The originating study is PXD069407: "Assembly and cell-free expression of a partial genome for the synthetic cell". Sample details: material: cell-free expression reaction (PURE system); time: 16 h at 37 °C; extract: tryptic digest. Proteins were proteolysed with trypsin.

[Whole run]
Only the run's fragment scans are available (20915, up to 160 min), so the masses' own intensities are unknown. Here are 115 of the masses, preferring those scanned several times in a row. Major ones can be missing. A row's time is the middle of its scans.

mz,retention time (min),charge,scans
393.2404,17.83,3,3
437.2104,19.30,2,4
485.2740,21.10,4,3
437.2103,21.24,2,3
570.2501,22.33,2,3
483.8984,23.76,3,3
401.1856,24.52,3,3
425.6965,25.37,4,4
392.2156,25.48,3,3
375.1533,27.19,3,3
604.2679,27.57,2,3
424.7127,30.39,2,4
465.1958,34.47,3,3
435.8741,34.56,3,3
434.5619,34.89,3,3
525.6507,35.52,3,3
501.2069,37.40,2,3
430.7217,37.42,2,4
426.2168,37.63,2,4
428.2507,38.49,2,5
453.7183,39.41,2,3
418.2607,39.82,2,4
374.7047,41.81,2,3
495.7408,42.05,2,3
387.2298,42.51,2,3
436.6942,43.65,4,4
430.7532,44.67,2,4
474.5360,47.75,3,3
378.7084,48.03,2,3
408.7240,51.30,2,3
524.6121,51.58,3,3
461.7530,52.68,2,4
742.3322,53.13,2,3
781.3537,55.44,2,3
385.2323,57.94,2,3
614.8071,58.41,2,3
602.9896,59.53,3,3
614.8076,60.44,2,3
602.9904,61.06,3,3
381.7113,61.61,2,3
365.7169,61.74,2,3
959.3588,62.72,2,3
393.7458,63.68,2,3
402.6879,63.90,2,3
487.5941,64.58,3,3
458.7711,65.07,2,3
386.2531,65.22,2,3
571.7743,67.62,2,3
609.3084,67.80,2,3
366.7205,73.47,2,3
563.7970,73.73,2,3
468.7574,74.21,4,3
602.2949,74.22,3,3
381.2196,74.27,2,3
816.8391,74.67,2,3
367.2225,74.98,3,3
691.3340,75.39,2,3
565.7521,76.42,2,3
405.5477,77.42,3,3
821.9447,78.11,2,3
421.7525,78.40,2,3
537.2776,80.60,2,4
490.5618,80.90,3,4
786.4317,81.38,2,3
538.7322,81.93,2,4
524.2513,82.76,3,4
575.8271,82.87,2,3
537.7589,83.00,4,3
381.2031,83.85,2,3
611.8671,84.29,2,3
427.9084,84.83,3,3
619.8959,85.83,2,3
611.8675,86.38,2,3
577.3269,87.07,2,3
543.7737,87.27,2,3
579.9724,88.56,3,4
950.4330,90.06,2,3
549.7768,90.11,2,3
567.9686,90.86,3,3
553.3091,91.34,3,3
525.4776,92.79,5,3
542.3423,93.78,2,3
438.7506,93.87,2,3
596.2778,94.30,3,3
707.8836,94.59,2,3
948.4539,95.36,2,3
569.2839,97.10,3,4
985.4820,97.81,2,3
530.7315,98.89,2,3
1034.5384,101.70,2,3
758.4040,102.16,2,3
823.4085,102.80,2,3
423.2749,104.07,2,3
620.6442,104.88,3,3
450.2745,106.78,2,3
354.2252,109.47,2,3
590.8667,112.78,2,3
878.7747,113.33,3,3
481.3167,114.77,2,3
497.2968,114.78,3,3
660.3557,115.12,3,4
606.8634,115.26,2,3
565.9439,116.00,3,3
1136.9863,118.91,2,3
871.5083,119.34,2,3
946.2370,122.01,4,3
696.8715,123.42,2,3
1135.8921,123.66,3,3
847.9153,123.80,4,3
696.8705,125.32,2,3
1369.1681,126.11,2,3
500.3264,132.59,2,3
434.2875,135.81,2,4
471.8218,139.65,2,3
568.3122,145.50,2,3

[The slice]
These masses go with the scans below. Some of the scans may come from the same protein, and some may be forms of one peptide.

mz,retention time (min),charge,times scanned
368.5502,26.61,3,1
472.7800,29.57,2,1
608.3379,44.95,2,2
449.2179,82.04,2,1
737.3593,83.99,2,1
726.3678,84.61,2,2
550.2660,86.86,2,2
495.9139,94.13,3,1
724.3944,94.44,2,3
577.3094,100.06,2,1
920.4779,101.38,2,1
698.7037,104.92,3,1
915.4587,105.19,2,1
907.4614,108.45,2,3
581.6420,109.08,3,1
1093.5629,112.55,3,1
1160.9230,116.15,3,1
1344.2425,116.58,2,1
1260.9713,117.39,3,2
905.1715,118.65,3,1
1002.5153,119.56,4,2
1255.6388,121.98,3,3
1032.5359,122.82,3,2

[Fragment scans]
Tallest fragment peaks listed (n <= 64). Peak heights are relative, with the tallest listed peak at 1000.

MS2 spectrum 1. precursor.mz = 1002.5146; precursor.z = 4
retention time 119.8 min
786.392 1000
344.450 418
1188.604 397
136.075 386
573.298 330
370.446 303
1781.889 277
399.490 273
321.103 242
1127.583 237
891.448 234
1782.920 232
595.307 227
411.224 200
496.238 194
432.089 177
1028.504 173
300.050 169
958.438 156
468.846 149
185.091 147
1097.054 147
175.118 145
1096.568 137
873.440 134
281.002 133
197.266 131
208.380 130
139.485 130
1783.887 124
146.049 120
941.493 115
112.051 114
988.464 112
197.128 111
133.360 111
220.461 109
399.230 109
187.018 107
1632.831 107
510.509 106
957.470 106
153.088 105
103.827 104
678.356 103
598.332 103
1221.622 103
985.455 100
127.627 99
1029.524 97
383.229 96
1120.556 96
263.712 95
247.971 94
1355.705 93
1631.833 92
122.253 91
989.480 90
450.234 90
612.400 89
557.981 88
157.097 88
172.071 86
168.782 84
Peptide call: NKGVQAMLDAVIDYLPSPVDVPAINGILDDGKDTPAER
Confidence in the match: 90%
Identified fragments: [(136.075, "Y immonium"), (175.118, "y1"), (399.230, "b4"), (411.224, "PVDV internal"), (496.238, "PSPVD internal"), (573.298, "y5"), (595.307, "PSPVDV internal"), (598.332, "b6"), (678.356, "b13++"), (873.440, "y8"), (891.448, "y17++"), (957.470, "b9"), (988.464, "y9"), (989.480, "y19-H2O++"), (1028.504, "b10"), (1096.568, "y21++"), (1127.583, "b11"), (1188.604, "y23++"), (1355.705, "b13"), (1631.833, "b15"), (1632.831, "b15 13C"), (1781.889, "y17")]

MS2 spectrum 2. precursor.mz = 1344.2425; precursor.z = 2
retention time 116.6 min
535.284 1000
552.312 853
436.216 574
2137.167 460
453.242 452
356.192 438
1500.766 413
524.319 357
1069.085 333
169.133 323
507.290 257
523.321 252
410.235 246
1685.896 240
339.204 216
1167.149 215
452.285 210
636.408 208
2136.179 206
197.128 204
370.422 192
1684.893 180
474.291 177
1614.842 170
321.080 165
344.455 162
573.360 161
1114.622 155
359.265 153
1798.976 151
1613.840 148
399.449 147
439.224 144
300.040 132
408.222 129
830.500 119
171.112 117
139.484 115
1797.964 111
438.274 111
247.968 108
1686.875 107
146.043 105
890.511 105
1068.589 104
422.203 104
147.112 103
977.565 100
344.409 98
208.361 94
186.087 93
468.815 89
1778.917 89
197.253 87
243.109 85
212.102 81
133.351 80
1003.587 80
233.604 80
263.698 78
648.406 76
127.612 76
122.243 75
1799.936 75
Peptide call: LGANPVPLQLAIGAEEHFTGVVDLVK
Confidence in the match: 99%
Identified fragments: [(147.112, "y1"), (169.133, "PV-CO internal"), (171.112, "b2"), (186.087, "AN internal"), (197.128, "PV internal"), (212.102, "NP internal"), (243.109, "GAN internal"), (339.204, "PLQ internal"), (356.192, "b4"), (359.265, "y3"), (408.222, "NPVP internal"), (436.216, "b5-NH3"), (452.285, "PLQL internal"), (453.242, "b5"), (474.291, "y4"), (523.321, "PLQLA internal"), (524.319, "a6"), (535.284, "b6-NH3"), (552.312, "b6"), (573.360, "y5"), (636.408, "PLQLAI internal"), (648.406, "PVPLQL internal"), (830.500, "y8"), (890.511, "b9"), (977.565, "y9"), (1003.587, "b10"), (1068.589, "y20++"), (1114.622, "y10"), (1500.766, "y14"), (1613.840, "y15"), (1614.842, "y15 13C"), (1684.893, "y16"), (1685.896, "y16 13C"), (1797.964, "y17"), (1798.976, "y17 13C"), (2136.179, "y20"), (2137.167, "y20 13C")]

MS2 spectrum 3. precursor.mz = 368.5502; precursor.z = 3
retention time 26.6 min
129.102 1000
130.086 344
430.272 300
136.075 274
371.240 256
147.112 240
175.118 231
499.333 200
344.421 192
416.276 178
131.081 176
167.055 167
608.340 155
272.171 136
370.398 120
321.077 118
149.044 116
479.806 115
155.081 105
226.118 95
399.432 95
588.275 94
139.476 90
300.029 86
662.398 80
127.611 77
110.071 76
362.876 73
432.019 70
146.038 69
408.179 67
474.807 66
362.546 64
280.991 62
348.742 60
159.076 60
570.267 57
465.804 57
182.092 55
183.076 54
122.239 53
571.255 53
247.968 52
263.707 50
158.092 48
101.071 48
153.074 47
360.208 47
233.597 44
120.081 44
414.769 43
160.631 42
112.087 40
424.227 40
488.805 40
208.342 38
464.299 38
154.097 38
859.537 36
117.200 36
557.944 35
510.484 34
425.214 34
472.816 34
Peptide call: QANKYKVPR
Confidence in the match: 99%
Identified fragments: [(101.071, "a1"), (112.087, "R-NH3 immonium"), (136.075, "Y immonium"), (158.092, "y1-NH3"), (175.118, "y1"), (182.092, "b2-H2O"), (183.076, "b2-NH3"), (272.171, "y2"), (362.546, "prec-H2O+++"), (362.876, "prec-NH3+++"), (371.240, "y3"), (424.227, "b4-H2O"), (425.214, "b4-NH3"), (499.333, "y4"), (588.275, "b5-NH3"), (662.398, "y5")]

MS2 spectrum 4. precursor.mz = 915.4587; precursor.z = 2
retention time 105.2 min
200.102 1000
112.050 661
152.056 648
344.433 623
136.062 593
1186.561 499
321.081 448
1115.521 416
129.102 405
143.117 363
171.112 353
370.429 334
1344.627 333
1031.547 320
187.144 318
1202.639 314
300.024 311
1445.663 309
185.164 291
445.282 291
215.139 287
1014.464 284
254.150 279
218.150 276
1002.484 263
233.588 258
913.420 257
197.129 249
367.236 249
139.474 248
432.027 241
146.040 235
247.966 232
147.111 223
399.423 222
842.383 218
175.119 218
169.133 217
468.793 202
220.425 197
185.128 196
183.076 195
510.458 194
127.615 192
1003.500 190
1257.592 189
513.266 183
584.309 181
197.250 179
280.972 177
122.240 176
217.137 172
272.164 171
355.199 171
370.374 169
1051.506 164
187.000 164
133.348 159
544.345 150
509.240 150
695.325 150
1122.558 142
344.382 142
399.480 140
Peptide call: GITITSAATTAFWSGM(+15.99)AK
Confidence in the match: 99%
Identified fragments: [(129.102, "y1-H2O"), (143.117, "a2"), (147.111, "y1"), (171.112, "b2"), (218.150, "y2"), (254.150, "b3-H2O"), (272.164, "b3"), (367.236, "b4-H2O"), (509.240, "y5"), (695.325, "y6"), (842.383, "y7"), (913.420, "y8"), (1014.464, "y9"), (1115.521, "y10"), (1122.558, "y11-CH4SO"), (1186.561, "y11"), (1257.592, "y12"), (1344.627, "y13"), (1445.663, "y14")]

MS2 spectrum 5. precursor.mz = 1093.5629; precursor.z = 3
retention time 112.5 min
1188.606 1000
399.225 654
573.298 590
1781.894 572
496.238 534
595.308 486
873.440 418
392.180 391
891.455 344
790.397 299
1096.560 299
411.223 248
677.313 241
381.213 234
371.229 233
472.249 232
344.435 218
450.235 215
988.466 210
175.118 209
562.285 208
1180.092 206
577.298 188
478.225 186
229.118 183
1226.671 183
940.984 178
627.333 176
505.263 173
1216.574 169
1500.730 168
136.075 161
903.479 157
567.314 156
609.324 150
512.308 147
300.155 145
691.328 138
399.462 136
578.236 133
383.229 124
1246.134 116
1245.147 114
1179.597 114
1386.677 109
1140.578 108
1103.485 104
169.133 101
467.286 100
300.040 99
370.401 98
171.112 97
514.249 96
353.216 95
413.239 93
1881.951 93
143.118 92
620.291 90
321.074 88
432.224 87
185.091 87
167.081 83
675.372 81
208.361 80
Relative to scan 1, this peptide measures about 728.36 Da lighter. Recurring here: that scan's y1, y5, y8, y9, y17, y17++, y21++ and y23++. Shifted by that mass: scan 1's b11 to 399.225 (b4 here), b13 to 627.333 (b6 here), b15 to 903.479 (b8 here).
Peptide call: LDAVIDYLPSPVDVPAINGILDDGKDTPAER
Confidence in the match: 99%
Identified fragments: [(136.075, "Y immonium"), (143.118, "AV-CO internal"), (167.081, "PS-H2O internal"), (171.112, "AV internal"), (175.118, "y1"), (185.091, "PS internal"), (229.118, "b2"), (300.155, "b3"), (371.229, "a4"), (381.213, "b4-H2O"), (392.180, "IDY internal"), (399.225, "b4"), (411.223, "PVDV internal"), (472.249, "y4"), (496.238, "PSPVD internal"), (505.263, "IDYL internal"), (512.308, "b5"), (573.298, "y5"), (595.308, "PSPVDV internal"), (609.324, "b6-H2O"), (627.333, "b6"), (790.397, "b7"), (873.440, "y8"), (891.455, "y17++"), (903.479, "b8"), (940.984, "y18++"), (988.466, "y9"), (1096.560, "y21++"), (1103.485, "y10"), (1179.597, "y23-H2O++"), (1180.092, "y23-NH3++"), (1188.606, "y23++"), (1216.574, "y11"), (1245.147, "y24++"), (1386.677, "y13"), (1500.730, "y14"), (1781.894, "y17")]

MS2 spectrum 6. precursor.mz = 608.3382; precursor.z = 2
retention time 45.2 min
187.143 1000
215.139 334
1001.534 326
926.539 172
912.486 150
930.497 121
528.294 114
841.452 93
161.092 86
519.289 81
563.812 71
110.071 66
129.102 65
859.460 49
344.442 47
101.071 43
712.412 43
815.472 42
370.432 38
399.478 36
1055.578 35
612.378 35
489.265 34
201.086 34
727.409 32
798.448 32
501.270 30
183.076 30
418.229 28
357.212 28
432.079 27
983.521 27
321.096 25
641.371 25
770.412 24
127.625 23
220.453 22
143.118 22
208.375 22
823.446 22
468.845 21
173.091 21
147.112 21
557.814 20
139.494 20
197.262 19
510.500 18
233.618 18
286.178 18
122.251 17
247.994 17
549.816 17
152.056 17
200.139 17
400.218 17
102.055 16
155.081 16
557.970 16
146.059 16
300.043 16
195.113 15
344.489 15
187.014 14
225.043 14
Peptide call: TLAAVRDAKEAA
Confidence in the match: 99%
Identified fragments: [(102.055, "E immonium"), (161.092, "y2"), (173.091, "EA-CO internal"), (183.076, "EA-H2O internal"), (187.143, "a2"), (200.139, "AK internal"), (201.086, "EA internal"), (215.139, "b2"), (286.178, "b3"), (357.212, "b4"), (400.218, "y4-H2O"), (418.229, "y4"), (489.265, "y5"), (501.270, "y10++"), (519.289, "b10-H2O++"), (528.294, "b10++"), (557.814, "y11++"), (563.812, "b11++"), (612.378, "b6"), (727.409, "b7"), (798.448, "b8"), (841.452, "y8-H2O"), (859.460, "y8"), (912.486, "y9-H2O"), (926.539, "b9"), (930.497, "y9"), (983.521, "y10-H2O"), (1001.534, "y10"), (1055.578, "b10")]

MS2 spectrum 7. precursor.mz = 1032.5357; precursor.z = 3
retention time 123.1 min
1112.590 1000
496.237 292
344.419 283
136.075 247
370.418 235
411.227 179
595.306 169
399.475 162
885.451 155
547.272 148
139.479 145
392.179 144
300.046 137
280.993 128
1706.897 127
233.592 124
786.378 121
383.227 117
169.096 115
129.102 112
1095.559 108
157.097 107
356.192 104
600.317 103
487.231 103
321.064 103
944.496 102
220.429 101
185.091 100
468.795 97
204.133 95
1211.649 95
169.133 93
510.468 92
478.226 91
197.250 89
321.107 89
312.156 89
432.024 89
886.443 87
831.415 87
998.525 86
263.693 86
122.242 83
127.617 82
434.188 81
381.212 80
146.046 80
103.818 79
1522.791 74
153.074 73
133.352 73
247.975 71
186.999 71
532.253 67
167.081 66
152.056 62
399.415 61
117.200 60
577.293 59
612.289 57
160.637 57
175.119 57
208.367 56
Peptide call: GVQAMLDAVIDYLPSPVDVPAINGILDDGK
Confidence in the match: 99%
Identified fragments: [(129.102, "a2"), (136.075, "Y immonium"), (157.097, "b2"), (204.133, "y2"), (312.156, "PVD internal"), (356.192, "b4"), (381.212, "PSPV internal"), (392.179, "IDY internal"), (434.188, "y4"), (487.231, "b5"), (496.237, "PSPVD internal"), (547.272, "y5"), (595.306, "PSPVDV internal"), (600.317, "b6"), (786.378, "b8"), (831.415, "y8"), (885.451, "b9"), (944.496, "y9"), (998.525, "b10"), (1095.559, "b11-H2O"), (1112.590, "y11"), (1211.649, "y12"), (1522.791, "y15"), (1706.897, "y17")]

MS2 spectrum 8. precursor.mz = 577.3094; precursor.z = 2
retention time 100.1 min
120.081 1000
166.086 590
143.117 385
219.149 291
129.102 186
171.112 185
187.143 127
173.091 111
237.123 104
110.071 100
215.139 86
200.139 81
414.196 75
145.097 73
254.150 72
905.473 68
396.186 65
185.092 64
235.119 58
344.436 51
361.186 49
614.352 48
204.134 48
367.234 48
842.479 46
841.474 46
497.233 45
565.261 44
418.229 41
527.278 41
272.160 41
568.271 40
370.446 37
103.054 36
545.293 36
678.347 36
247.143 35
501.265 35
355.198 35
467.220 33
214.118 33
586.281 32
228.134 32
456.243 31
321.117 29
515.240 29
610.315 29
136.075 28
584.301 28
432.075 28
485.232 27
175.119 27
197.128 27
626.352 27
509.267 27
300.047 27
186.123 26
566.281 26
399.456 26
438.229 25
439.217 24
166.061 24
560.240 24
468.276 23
Against scan 4, this peptide measures about 676.30 Da lighter. Recurring here: scan 4's b2 and b3. Shifted by that mass: scan 4's y7 to 166.086 (y1 here), y8 to 237.123 (y2 here), y10 to 439.217 (y4 here).
Peptide call: GITITSAATTAF
Confidence in the match: 70%
Identified fragments: [(120.081, "F immonium"), (143.117, "a2"), (145.097, "AT-CO internal"), (166.086, "y1"), (171.112, "b2"), (173.091, "AT internal"), (187.143, "IT-CO internal"), (197.128, "IT-H2O internal"), (215.139, "IT internal"), (237.123, "y2"), (254.150, "b3-H2O"), (272.160, "b3"), (367.234, "b4-H2O"), (439.217, "y4"), (468.276, "b5-H2O"), (626.352, "b7-H2O")]

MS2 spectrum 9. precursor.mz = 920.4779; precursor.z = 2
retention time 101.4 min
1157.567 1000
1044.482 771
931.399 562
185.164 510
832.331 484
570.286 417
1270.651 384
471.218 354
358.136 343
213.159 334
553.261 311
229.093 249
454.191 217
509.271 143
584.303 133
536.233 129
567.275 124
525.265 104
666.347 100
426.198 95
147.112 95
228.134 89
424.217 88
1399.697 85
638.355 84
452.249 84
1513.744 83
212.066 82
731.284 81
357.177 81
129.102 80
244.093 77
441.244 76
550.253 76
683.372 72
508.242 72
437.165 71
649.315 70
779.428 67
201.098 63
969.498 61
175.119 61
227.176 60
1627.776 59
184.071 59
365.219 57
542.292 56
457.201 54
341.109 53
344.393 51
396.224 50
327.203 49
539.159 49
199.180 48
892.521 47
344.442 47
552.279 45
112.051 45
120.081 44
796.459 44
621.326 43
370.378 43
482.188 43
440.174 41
Peptide call: VLNNEIILVTC(+119.00)GSAFK
Confidence in the match: 90%
Identified fragments: [(120.081, "F immonium"), (129.102, "y1-H2O"), (147.112, "y1"), (185.164, "a2"), (199.180, "II-CO internal"), (201.098, "NN-CO internal"), (213.159, "b2"), (227.176, "II internal"), (228.134, "LN internal"), (229.093, "NN internal"), (244.093, "NE internal"), (327.203, "b3"), (357.177, "NEI internal"), (358.136, "NNE internal"), (365.219, "y3"), (424.217, "b4-NH3"), (441.244, "b4"), (452.249, "y4"), (457.201, "y8-H2O++"), (471.218, "LNNE internal"), (509.271, "y5"), (542.292, "a5"), (552.279, "b5-H2O"), (553.261, "b5-NH3"), (570.286, "b5"), (666.347, "b6-NH3"), (683.372, "b6"), (731.284, "y6"), (779.428, "b7-NH3"), (796.459, "b7"), (832.331, "y7"), (892.521, "b8-NH3"), (931.399, "y8"), (1044.482, "y9"), (1157.567, "y10"), (1270.651, "y11"), (1399.697, "y12"), (1513.744, "y13"), (1627.776, "y14")]

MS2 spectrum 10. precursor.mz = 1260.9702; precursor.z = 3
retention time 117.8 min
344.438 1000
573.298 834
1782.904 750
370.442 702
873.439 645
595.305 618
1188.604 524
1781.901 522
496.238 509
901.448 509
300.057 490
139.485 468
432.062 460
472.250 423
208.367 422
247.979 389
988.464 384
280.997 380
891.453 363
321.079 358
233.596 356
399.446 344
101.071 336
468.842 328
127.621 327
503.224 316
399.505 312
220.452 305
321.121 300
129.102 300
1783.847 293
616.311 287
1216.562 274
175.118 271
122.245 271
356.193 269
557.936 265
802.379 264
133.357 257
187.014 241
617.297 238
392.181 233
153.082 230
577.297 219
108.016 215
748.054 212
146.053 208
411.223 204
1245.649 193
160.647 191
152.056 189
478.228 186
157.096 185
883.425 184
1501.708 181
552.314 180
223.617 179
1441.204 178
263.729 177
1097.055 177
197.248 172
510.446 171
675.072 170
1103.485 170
Against scan 1, this peptide measures about 226.14 Da lighter. Shared peaks include scan 1's y1, y5, y8, y9, y17, y17++ and y23++. Shifted by that mass: that scan's b10 to 802.379 (b8 here), b11 to 901.448 (b9 here).
Peptide call: GVQAM(+15.99)LDAVIDYLPSPVDVPAINGILDDGKDTPAER
Confidence in the match: 90%
Identified fragments: [(101.071, "Q immonium"), (129.102, "a2"), (157.096, "b2"), (175.118, "y1"), (356.193, "b4"), (392.181, "IDY internal"), (411.223, "PVDV internal"), (472.250, "y4"), (496.238, "PSPVD internal"), (503.224, "b5"), (552.314, "b6-CH4SO"), (573.298, "y5"), (595.305, "PSPVDV internal"), (616.311, "b6"), (802.379, "b8"), (873.439, "y8"), (883.425, "b9-H2O"), (891.453, "y17++"), (901.448, "b9"), (988.464, "y9"), (1103.485, "y10"), (1188.604, "y23++"), (1216.562, "y11"), (1781.901, "y17"), (1782.904, "y17 13C")]

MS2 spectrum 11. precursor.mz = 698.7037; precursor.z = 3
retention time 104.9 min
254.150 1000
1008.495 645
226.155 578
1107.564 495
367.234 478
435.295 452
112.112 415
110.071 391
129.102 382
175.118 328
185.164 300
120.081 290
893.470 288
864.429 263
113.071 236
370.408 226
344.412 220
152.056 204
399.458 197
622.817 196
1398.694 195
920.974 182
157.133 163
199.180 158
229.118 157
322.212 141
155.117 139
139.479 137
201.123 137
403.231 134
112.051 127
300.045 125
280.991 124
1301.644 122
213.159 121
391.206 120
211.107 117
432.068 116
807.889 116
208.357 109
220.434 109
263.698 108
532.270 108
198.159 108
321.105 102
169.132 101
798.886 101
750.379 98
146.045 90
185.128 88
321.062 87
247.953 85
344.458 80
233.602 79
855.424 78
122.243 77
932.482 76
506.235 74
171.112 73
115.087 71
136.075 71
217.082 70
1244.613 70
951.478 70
Peptide call: (+26.02)-INIIDTPGHVDFTIEVER
Confidence in the match: 85%
Identified fragments: [(110.071, "H immonium"), (112.112, "a1"), (120.081, "F immonium"), (175.118, "y1"), (201.123, "ID-CO internal"), (217.082, "DT internal"), (226.155, "a2"), (229.118, "ID internal"), (254.150, "b2"), (367.234, "b3"), (391.206, "PGHV internal"), (403.231, "y3"), (506.235, "PGHVD internal"), (532.270, "y4"), (622.817, "y10++"), (750.379, "y13++"), (798.886, "y14-H2O++"), (807.889, "y14++"), (855.424, "y15-H2O++"), (864.429, "y15++"), (893.470, "y7"), (920.974, "y16++"), (951.478, "b17-H2O++"), (1008.495, "y8"), (1107.564, "y9"), (1244.613, "y10"), (1301.644, "y11"), (1398.694, "y12")]

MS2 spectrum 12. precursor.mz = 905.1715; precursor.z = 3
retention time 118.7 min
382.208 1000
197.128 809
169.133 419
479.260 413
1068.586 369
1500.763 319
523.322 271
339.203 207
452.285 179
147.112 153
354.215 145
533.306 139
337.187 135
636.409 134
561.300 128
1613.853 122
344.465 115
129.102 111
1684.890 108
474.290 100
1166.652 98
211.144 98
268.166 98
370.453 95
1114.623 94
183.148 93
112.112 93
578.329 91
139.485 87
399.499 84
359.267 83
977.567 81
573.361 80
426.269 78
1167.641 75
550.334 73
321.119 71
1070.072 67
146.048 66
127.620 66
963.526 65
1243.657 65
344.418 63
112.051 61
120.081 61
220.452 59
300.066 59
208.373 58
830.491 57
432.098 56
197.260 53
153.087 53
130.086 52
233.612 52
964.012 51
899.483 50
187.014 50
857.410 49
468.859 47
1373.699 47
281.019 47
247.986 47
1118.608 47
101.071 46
Against scan 2, the neutral mass is about 26.02 Da heavier. Shared peaks include that scan's y5, y8, y9, y10, y14, y15, y16 and y20++. Shifted by that mass: that scan's b2 to 197.128, b4 to 382.208, b5 to 479.260, b6 to 578.329.
Peptide call: (+26.02)-LGANPVPLQLAIGAEEHFTGVVDLVK
Confidence in the match: 90%
Identified fragments: [(101.071, "Q immonium"), (112.112, "a1"), (120.081, "F immonium"), (129.102, "y1-H2O"), (130.086, "y1-NH3"), (147.112, "y1"), (169.133, "a2"), (183.148, "PL-CO internal"), (197.128, "b2"), (211.144, "PL internal"), (268.166, "b3"), (339.203, "PLQ internal"), (354.215, "a4"), (359.267, "y3"), (382.208, "b4"), (426.269, "LQLA internal"), (452.285, "PLQL internal"), (474.290, "y4"), (479.260, "b5"), (523.322, "PLQLA internal"), (550.334, "a6"), (561.300, "b6-NH3"), (573.361, "y5"), (578.329, "b6"), (636.409, "PLQLAI internal"), (830.491, "y8"), (899.483, "y17++"), (963.526, "y18++"), (977.567, "y9"), (1068.586, "y20++"), (1114.623, "y10"), (1166.652, "y22++"), (1243.657, "y11"), (1500.763, "y14"), (1613.853, "y15"), (1684.890, "y16")]

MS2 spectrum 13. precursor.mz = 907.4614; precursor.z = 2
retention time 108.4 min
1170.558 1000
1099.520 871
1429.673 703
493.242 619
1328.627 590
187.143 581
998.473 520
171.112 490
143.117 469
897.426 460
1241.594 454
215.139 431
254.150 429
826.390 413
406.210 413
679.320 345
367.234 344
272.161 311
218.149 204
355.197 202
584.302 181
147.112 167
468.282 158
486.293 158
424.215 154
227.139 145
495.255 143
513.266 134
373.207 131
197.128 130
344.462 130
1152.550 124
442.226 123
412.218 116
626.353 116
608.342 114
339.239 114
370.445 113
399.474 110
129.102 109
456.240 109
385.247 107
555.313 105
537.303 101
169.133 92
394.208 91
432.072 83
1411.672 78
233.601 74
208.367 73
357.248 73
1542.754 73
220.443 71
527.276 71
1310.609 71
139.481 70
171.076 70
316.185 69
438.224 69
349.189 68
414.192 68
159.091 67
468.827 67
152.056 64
Against scan 4, this peptide measures about 15.99 Da lighter. Shared peaks include scan 4's b2, b3, y1 and y2. Moved by the same mass: scan 4's y5 to 493.242, y6 to 679.320, y7 to 826.390, y8 to 897.426, y9 to 998.473.
Peptide call: GITITSAATTAFWSGMAK
Confidence in the match: 99%
Identified fragments: [(129.102, "y1-H2O"), (143.117, "a2"), (147.112, "y1"), (159.091, "W immonium"), (171.112, "b2"), (187.143, "IT-CO internal"), (197.128, "IT-H2O internal"), (215.139, "IT internal"), (218.149, "y2"), (254.150, "b3-H2O"), (272.161, "b3"), (316.185, "TIT internal"), (349.189, "y3"), (357.248, "a4"), (367.234, "b4-H2O"), (373.207, "ITSA internal"), (385.247, "b4"), (406.210, "y4"), (468.282, "b5-H2O"), (486.293, "b5"), (493.242, "y5"), (555.313, "b6-H2O"), (626.353, "b7-H2O"), (679.320, "y6"), (826.390, "y7"), (897.426, "y8"), (998.473, "y9"), (1099.520, "y10"), (1152.550, "y11-H2O"), (1170.558, "y11"), (1241.594, "y12"), (1310.609, "y13-H2O"), (1328.627, "y13"), (1411.672, "y14-H2O"), (1429.673, "y14"), (1542.754, "y15")]

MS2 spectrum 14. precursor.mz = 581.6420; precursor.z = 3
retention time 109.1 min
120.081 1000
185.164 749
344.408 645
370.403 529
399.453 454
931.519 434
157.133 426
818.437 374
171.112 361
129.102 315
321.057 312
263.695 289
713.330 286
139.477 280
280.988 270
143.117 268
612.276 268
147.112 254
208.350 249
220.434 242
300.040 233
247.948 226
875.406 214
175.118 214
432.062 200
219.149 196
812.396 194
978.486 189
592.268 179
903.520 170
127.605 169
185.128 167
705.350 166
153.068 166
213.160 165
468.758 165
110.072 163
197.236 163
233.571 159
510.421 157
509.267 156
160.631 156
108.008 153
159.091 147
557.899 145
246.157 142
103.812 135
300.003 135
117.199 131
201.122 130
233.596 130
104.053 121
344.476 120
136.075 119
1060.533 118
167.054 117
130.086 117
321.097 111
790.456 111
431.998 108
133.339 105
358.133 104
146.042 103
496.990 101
Against scan 9, the neutral mass is about 97.04 Da lighter. Recurring here: scan 9's b2, y1 and y5.
Peptide call: VLNNEIILVTCGSAFK, carrying a sodium ion in place of a proton (+21.982 Da) at an undetermined site
Confidence in the match: 90%
Identified fragments: [(120.081, "F immonium"), (129.102, "y1-H2O"), (130.086, "y1-NH3"), (147.112, "y1"), (185.164, "a2"), (213.160, "b2"), (509.267, "y5"), (592.268, "b5"), (612.276, "y6"), (705.350, "b6"), (713.330, "y7"), (812.396, "y8"), (818.437, "b7"), (903.520, "a8"), (931.519, "b8")]

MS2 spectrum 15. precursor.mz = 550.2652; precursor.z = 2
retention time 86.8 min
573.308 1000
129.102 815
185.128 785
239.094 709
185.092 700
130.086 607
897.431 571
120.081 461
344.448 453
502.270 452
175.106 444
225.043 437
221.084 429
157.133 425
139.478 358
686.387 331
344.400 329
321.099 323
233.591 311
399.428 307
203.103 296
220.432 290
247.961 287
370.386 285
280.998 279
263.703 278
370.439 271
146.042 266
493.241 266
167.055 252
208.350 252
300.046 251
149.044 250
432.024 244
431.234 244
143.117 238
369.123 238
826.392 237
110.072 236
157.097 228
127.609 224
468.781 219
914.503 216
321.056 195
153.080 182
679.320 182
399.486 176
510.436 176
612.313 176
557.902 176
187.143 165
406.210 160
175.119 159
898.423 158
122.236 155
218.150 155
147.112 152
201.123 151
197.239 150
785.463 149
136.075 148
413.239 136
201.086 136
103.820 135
Against scan 13, this peptide measures about 714.39 Da lighter. Shared peaks include that scan's y1, y2, y4, y5, y6, y7 and y8.
Peptide call: TTAFWSGMAK
Confidence in the match: 99%
Identified fragments: [(120.081, "F immonium"), (129.102, "y1-H2O"), (130.086, "y1-NH3"), (147.112, "y1"), (175.106, "a2"), (185.092, "b2-H2O"), (201.123, "y2-NH3"), (203.103, "b2"), (218.150, "y2"), (406.210, "y4"), (493.241, "y5"), (679.320, "y6"), (826.392, "y7"), (897.431, "y8")]

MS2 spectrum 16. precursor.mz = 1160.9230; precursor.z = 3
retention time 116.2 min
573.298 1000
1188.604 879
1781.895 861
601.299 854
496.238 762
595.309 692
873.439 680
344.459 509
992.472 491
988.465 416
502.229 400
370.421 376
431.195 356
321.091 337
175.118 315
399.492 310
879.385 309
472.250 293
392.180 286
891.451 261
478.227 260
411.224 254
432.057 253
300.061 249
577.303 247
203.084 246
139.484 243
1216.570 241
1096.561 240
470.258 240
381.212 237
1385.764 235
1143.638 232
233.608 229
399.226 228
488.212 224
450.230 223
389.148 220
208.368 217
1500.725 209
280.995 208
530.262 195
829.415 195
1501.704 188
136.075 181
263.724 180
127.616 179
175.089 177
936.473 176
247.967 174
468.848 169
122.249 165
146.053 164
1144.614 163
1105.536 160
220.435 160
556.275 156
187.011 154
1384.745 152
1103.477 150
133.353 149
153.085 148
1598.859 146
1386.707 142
Against scan 5, the neutral mass is about 202.08 Da heavier. Shared peaks include scan 5's y8, y9, y11, y14, y17, y17++, y21++ and y23++. Shifted by that mass: that scan's b2 to 431.195 (b4 here), b3 to 502.229 (b5 here), b4 to 601.299 (b6 here), b6 to 829.415 (b8 here), b7 to 992.472 (b9 here).
Peptide call: AMLDAVIDYLPSPVDVPAINGILDDGKDTPAER
Confidence in the match: 99%
Identified fragments: [(136.075, "Y immonium"), (175.089, "a2"), (175.118, "y1"), (203.084, "b2"), (381.212, "PSPV internal"), (392.180, "IDY internal"), (411.224, "PVDV internal"), (431.195, "b4"), (472.250, "y4"), (496.238, "PSPVD internal"), (502.229, "b5"), (556.275, "y5-NH3"), (573.298, "y5"), (595.309, "PSPVDV internal"), (601.299, "b6"), (829.415, "b8"), (873.439, "y8"), (891.451, "y17++"), (988.465, "y9"), (992.472, "b9"), (1096.561, "y21++"), (1188.604, "y23++"), (1216.570, "y11"), (1500.725, "y14"), (1781.895, "y17")]

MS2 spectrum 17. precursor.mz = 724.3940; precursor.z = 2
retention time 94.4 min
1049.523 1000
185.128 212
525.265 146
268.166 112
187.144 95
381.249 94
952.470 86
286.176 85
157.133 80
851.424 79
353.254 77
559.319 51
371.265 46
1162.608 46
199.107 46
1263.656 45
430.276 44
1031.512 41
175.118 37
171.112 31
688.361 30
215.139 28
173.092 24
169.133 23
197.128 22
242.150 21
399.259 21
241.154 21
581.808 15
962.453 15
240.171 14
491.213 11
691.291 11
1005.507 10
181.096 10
Peptide call: LATLPTYEEAIAR
Confidence in the match: 99%
Identified fragments: [(157.133, "a2"), (171.112, "PT-CO internal"), (173.092, "AT internal"), (175.118, "y1"), (181.096, "PT-H2O internal"), (185.128, "b2"), (187.144, "TL-CO internal"), (197.128, "TL-H2O internal"), (199.107, "PT internal"), (215.139, "TL internal"), (268.166, "b3-H2O"), (286.176, "b3"), (371.265, "a4"), (381.249, "b4-H2O"), (399.259, "b4"), (430.276, "y4"), (491.213, "PTYE internal"), (525.265, "y9++"), (559.319, "y5"), (581.808, "y10++"), (688.361, "y6"), (691.291, "PTYEEA internal"), (851.424, "y7"), (952.470, "y8"), (1031.512, "y9-H2O"), (1049.523, "y9"), (1162.608, "y10"), (1263.656, "y11")]

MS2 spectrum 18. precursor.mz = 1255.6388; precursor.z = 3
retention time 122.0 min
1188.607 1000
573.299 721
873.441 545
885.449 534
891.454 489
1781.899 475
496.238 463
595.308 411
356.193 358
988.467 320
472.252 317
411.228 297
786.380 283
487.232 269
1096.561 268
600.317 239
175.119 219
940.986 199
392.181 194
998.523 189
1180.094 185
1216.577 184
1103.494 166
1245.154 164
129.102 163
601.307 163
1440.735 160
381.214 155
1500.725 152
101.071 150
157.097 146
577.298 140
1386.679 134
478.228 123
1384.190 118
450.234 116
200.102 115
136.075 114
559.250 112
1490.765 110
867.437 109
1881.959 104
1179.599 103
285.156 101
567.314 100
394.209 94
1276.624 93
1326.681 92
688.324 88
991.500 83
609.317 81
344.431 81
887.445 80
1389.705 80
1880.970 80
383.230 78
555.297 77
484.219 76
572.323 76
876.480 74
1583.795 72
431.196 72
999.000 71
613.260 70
Compared with scan 10, the neutral mass is about 15.99 Da lighter. The peaks in common include that scan's y5, y8, y9, y10, y11, y17, y17++ and y23++. Shifted by that mass: scan 10's b5 to 487.232, b6 to 600.317, b8 to 786.380, b9 to 885.449.
Peptide call: GVQAMLDAVIDYLPSPVDVPAINGILDDGKDTPAER
Confidence in the match: 99%
Identified fragments: [(101.071, "Q immonium"), (129.102, "a2"), (136.075, "Y immonium"), (157.097, "b2"), (175.119, "y1"), (200.102, "QA internal"), (285.156, "b3"), (356.193, "b4"), (381.214, "PSPV internal"), (392.181, "IDY internal"), (431.196, "AMLD internal"), (472.252, "y4"), (487.232, "b5"), (496.238, "PSPVD internal"), (572.323, "a6"), (573.299, "y5"), (595.308, "PSPVDV internal"), (600.317, "b6"), (688.324, "y6"), (786.380, "b8"), (867.437, "b9-H2O"), (873.441, "y8"), (885.449, "b9"), (891.454, "y17++"), (940.986, "y18++"), (988.467, "y9"), (998.523, "b10"), (1096.561, "y21++"), (1103.494, "y10"), (1179.599, "y23-H2O++"), (1180.094, "y23-NH3++"), (1188.607, "y23++"), (1216.577, "y11"), (1245.154, "y24++"), (1276.624, "b12"), (1326.681, "y25++"), (1384.190, "y26++"), (1386.679, "y13"), (1389.705, "b13"), (1440.735, "y27++"), (1500.725, "y14"), (1781.899, "y17"), (1880.970, "y18"), (1881.959, "y18 13C")]

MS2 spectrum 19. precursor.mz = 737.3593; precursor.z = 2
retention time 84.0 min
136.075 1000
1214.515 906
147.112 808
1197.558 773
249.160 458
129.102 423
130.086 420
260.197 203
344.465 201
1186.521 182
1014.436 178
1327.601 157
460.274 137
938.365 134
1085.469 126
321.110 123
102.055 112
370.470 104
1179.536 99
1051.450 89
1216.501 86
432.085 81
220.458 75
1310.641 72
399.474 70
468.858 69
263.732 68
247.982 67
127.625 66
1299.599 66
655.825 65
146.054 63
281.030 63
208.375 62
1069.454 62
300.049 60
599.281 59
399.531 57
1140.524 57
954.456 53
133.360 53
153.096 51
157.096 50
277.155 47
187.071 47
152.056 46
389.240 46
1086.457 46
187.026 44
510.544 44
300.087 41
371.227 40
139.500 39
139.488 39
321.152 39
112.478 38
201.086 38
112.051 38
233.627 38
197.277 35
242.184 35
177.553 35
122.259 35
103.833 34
Peptide call: YLGGEELTEAEIK with a sodium ion in place of a proton (+21.982 Da) (unlocalised)
Confidence in the match: 90%
Identified fragments: [(102.055, "E immonium"), (129.102, "y1-H2O"), (130.086, "y1-NH3"), (136.075, "Y immonium"), (147.112, "y1"), (201.086, "EA internal"), (242.184, "y2-H2O"), (249.160, "a2"), (260.197, "y2"), (277.155, "b2"), (371.227, "y3-H2O"), (389.240, "y3"), (460.274, "y4"), (599.281, "y11++"), (655.825, "y12++"), (1014.436, "b9"), (1085.469, "b10"), (1140.524, "y10"), (1179.536, "y11-H2O"), (1186.521, "a11"), (1197.558, "y11"), (1214.515, "b11"), (1299.599, "a12"), (1310.641, "y12"), (1327.601, "b12")]

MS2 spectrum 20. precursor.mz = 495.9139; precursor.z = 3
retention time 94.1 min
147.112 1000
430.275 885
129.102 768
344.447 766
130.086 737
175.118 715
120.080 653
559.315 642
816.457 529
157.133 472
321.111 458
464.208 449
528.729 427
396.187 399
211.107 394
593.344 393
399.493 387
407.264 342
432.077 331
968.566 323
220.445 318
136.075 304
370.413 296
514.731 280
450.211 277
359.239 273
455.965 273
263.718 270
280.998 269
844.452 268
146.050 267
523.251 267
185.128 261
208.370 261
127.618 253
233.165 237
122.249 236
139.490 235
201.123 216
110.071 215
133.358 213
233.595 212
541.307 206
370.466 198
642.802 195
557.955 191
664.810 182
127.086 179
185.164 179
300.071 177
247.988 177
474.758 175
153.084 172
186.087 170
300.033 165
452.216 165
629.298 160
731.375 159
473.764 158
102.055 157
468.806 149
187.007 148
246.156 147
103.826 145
Against scan 17, this peptide measures about 37.95 Da heavier. Shared peaks include scan 17's b2, y1, y4 and y5.
Peptide call: LATLPTYEEAIAR, carrying a calcium ion in place of two protons (+37.947 Da) at an undetermined site
Confidence in the match: 90%
Identified fragments: [(102.055, "E immonium"), (136.075, "Y immonium"), (157.133, "a2"), (175.118, "y1"), (185.128, "b2"), (246.156, "y2"), (359.239, "y3"), (430.275, "y4"), (541.307, "y5-H2O"), (559.315, "y5")]

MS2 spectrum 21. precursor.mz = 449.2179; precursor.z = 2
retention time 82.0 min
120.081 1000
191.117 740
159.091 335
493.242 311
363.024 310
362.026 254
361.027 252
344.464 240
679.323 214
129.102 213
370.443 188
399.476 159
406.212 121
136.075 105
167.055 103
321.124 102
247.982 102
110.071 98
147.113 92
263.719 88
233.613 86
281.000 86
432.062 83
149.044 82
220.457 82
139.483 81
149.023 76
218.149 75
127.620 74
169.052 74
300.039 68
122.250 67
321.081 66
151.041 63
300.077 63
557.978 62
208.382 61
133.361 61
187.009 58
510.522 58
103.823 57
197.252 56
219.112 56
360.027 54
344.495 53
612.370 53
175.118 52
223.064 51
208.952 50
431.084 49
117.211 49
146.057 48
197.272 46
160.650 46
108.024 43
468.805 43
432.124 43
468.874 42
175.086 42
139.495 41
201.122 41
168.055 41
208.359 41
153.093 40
Compared with scan 15, this peptide measures about 202.09 Da lighter. Shared peaks include scan 15's y1, y2, y4, y5 and y6.
Peptide call: AFWSGMAK
Confidence in the match: 80%
Identified fragments: [(120.081, "F immonium"), (129.102, "y1-H2O"), (147.113, "y1"), (159.091, "W immonium"), (191.117, "a2"), (201.122, "y2-NH3"), (218.149, "y2"), (219.112, "b2"), (406.212, "y4"), (493.242, "y5"), (679.323, "y6")]

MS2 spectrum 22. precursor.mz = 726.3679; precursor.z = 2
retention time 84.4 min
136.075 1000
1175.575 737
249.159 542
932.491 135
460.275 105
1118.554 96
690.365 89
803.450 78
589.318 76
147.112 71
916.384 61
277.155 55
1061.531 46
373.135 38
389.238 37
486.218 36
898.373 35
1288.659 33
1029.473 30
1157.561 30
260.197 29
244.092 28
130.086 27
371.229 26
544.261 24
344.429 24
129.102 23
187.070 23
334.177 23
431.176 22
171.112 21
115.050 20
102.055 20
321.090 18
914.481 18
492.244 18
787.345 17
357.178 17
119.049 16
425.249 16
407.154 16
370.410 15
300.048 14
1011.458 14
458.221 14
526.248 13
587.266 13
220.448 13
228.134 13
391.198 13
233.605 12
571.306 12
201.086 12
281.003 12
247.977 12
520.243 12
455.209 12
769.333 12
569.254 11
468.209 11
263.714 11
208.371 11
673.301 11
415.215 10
Compared with scan 19, the neutral mass is about 21.98 Da lighter. Shared peaks include scan 19's b2, y1, y2, y3 and y4. Shifted by that mass: scan 19's y10 to 1118.554, y11 to 1175.575, y12 to 1288.659.
Peptide call: YLGGEELTEAEIK
Confidence in the match: 99%
Identified fragments: [(102.055, "E immonium"), (115.050, "GG internal"), (129.102, "y1-H2O"), (130.086, "y1-NH3"), (136.075, "Y immonium"), (147.112, "y1"), (171.112, "LG internal"), (187.070, "GE internal"), (201.086, "EA internal"), (228.134, "LGG internal"), (244.092, "GGE internal"), (249.159, "a2"), (260.197, "y2"), (277.155, "b2"), (334.177, "b3"), (357.178, "LGGE internal"), (371.229, "y3-H2O"), (373.135, "GGEE internal"), (389.238, "y3"), (391.198, "b4"), (415.215, "LTEA internal"), (431.176, "TEAE internal"), (460.275, "y4"), (492.244, "a5"), (520.243, "b5"), (571.306, "y5-H2O"), (589.318, "y5"), (690.365, "y6"), (803.450, "y7"), (914.481, "y8-H2O"), (932.491, "y8"), (1061.531, "y9"), (1118.554, "y10"), (1157.561, "y11-H2O"), (1175.575, "y11"), (1288.659, "y12")]

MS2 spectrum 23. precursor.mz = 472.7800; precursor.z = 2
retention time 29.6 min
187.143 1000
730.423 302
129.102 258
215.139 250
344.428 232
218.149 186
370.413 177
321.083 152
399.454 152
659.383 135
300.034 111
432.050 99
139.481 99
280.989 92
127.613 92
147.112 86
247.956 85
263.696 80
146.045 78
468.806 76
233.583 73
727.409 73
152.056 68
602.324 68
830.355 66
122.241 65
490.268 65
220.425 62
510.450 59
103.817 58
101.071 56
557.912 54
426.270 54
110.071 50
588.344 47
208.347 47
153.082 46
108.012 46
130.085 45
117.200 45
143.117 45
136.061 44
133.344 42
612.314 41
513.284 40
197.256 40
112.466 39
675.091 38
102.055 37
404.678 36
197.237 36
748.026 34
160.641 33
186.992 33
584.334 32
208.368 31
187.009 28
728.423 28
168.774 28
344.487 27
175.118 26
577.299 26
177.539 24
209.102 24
Compared with scan 6, the neutral mass is about 271.12 Da lighter. The peaks in common include scan 6's b2 and b7. Moved by the same mass: that scan's y4 to 147.112 (y1 here), y5 to 218.149 (y2 here), y8 to 588.344 (y5 here), y9 to 659.383 (y6 here), y10 to 730.423 (y7 here).
Peptide call: TLAAVRDAK
Confidence in the match: 99%
Identified fragments: [(129.102, "y1-H2O"), (130.085, "y1-NH3"), (147.112, "y1"), (187.143, "a2"), (215.139, "b2"), (218.149, "y2"), (588.344, "y5"), (659.383, "y6"), (727.409, "b7"), (730.423, "y7")]

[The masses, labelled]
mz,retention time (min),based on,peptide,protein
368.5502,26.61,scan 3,QANKYKVPR,fusA
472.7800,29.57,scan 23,TLAAVRDAK,rplJ
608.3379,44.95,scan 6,TLAAVRDAKEAA,rplJ
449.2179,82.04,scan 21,AFWSGMAK (uncertain),"fusA, if the peptide is right"
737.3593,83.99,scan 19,YLGGEELTEAEIK + a sodium ion in place of a proton (+21.982 Da) (site open),fusA
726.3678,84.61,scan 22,YLGGEELTEAEIK,fusA
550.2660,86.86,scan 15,TTAFWSGMAK,fusA
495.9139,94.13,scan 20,LATLPTYEEAIAR with a calcium ion in place of two protons (+37.947 Da); the site is not settled,rplJ
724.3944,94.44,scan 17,LATLPTYEEAIAR,rplJ
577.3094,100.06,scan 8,GITITSAATTAF (uncertain),"fusA, if the peptide is right"
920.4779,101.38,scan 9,VLNNEIILVTC(+119.00)GSAFK,fusA
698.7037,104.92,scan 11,(+26.02)-INIIDTPGHVDFTIEVER,fusA
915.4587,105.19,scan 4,GITITSAATTAFWSGM(+15.99)AK,fusA
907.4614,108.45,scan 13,GITITSAATTAFWSGMAK,fusA
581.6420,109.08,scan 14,VLNNEIILVTCGSAFK + a sodium ion in place of a proton (+21.982 Da) (site open),fusA
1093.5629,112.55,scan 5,LDAVIDYLPSPVDVPAINGILDDGKDTPAER,fusA
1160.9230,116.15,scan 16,AMLDAVIDYLPSPVDVPAINGILDDGKDTPAER,fusA
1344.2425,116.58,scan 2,LGANPVPLQLAIGAEEHFTGVVDLVK,fusA
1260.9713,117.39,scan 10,GVQAM(+15.99)LDAVIDYLPSPVDVPAINGILDDGKDTPAER,fusA
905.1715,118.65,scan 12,(+26.02)-LGANPVPLQLAIGAEEHFTGVVDLVK,fusA
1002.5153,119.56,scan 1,NKGVQAMLDAVIDYLPSPVDVPAINGILDDGKDTPAER,fusA
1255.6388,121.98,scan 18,GVQAMLDAVIDYLPSPVDVPAINGILDDGKDTPAER,fusA
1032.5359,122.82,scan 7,GVQAMLDAVIDYLPSPVDVPAINGILDDGK,fusA

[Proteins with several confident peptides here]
- Scans 1, 2, 3, 4, 5, 7, 9, 10, 11, 12, 13, 14, 15, 16, 18, 19 and 22: 12 peptides of Elongation factor G (fusA, P0A6N0, Escherichia coli). These scans cover residues 60-77, 84-101, 129-137, 162-187, 237-249 and 256-309 of its 704 residues. Scans 8 and 21 may belong here too.
- Scans 6, 17, 20 and 23: 3 peptides of Large ribosomal subunit protein uL10 (rplJ, P0A7J5, Escherichia coli). These scans cover residues 126-138 and 154-165 of its 165 residues.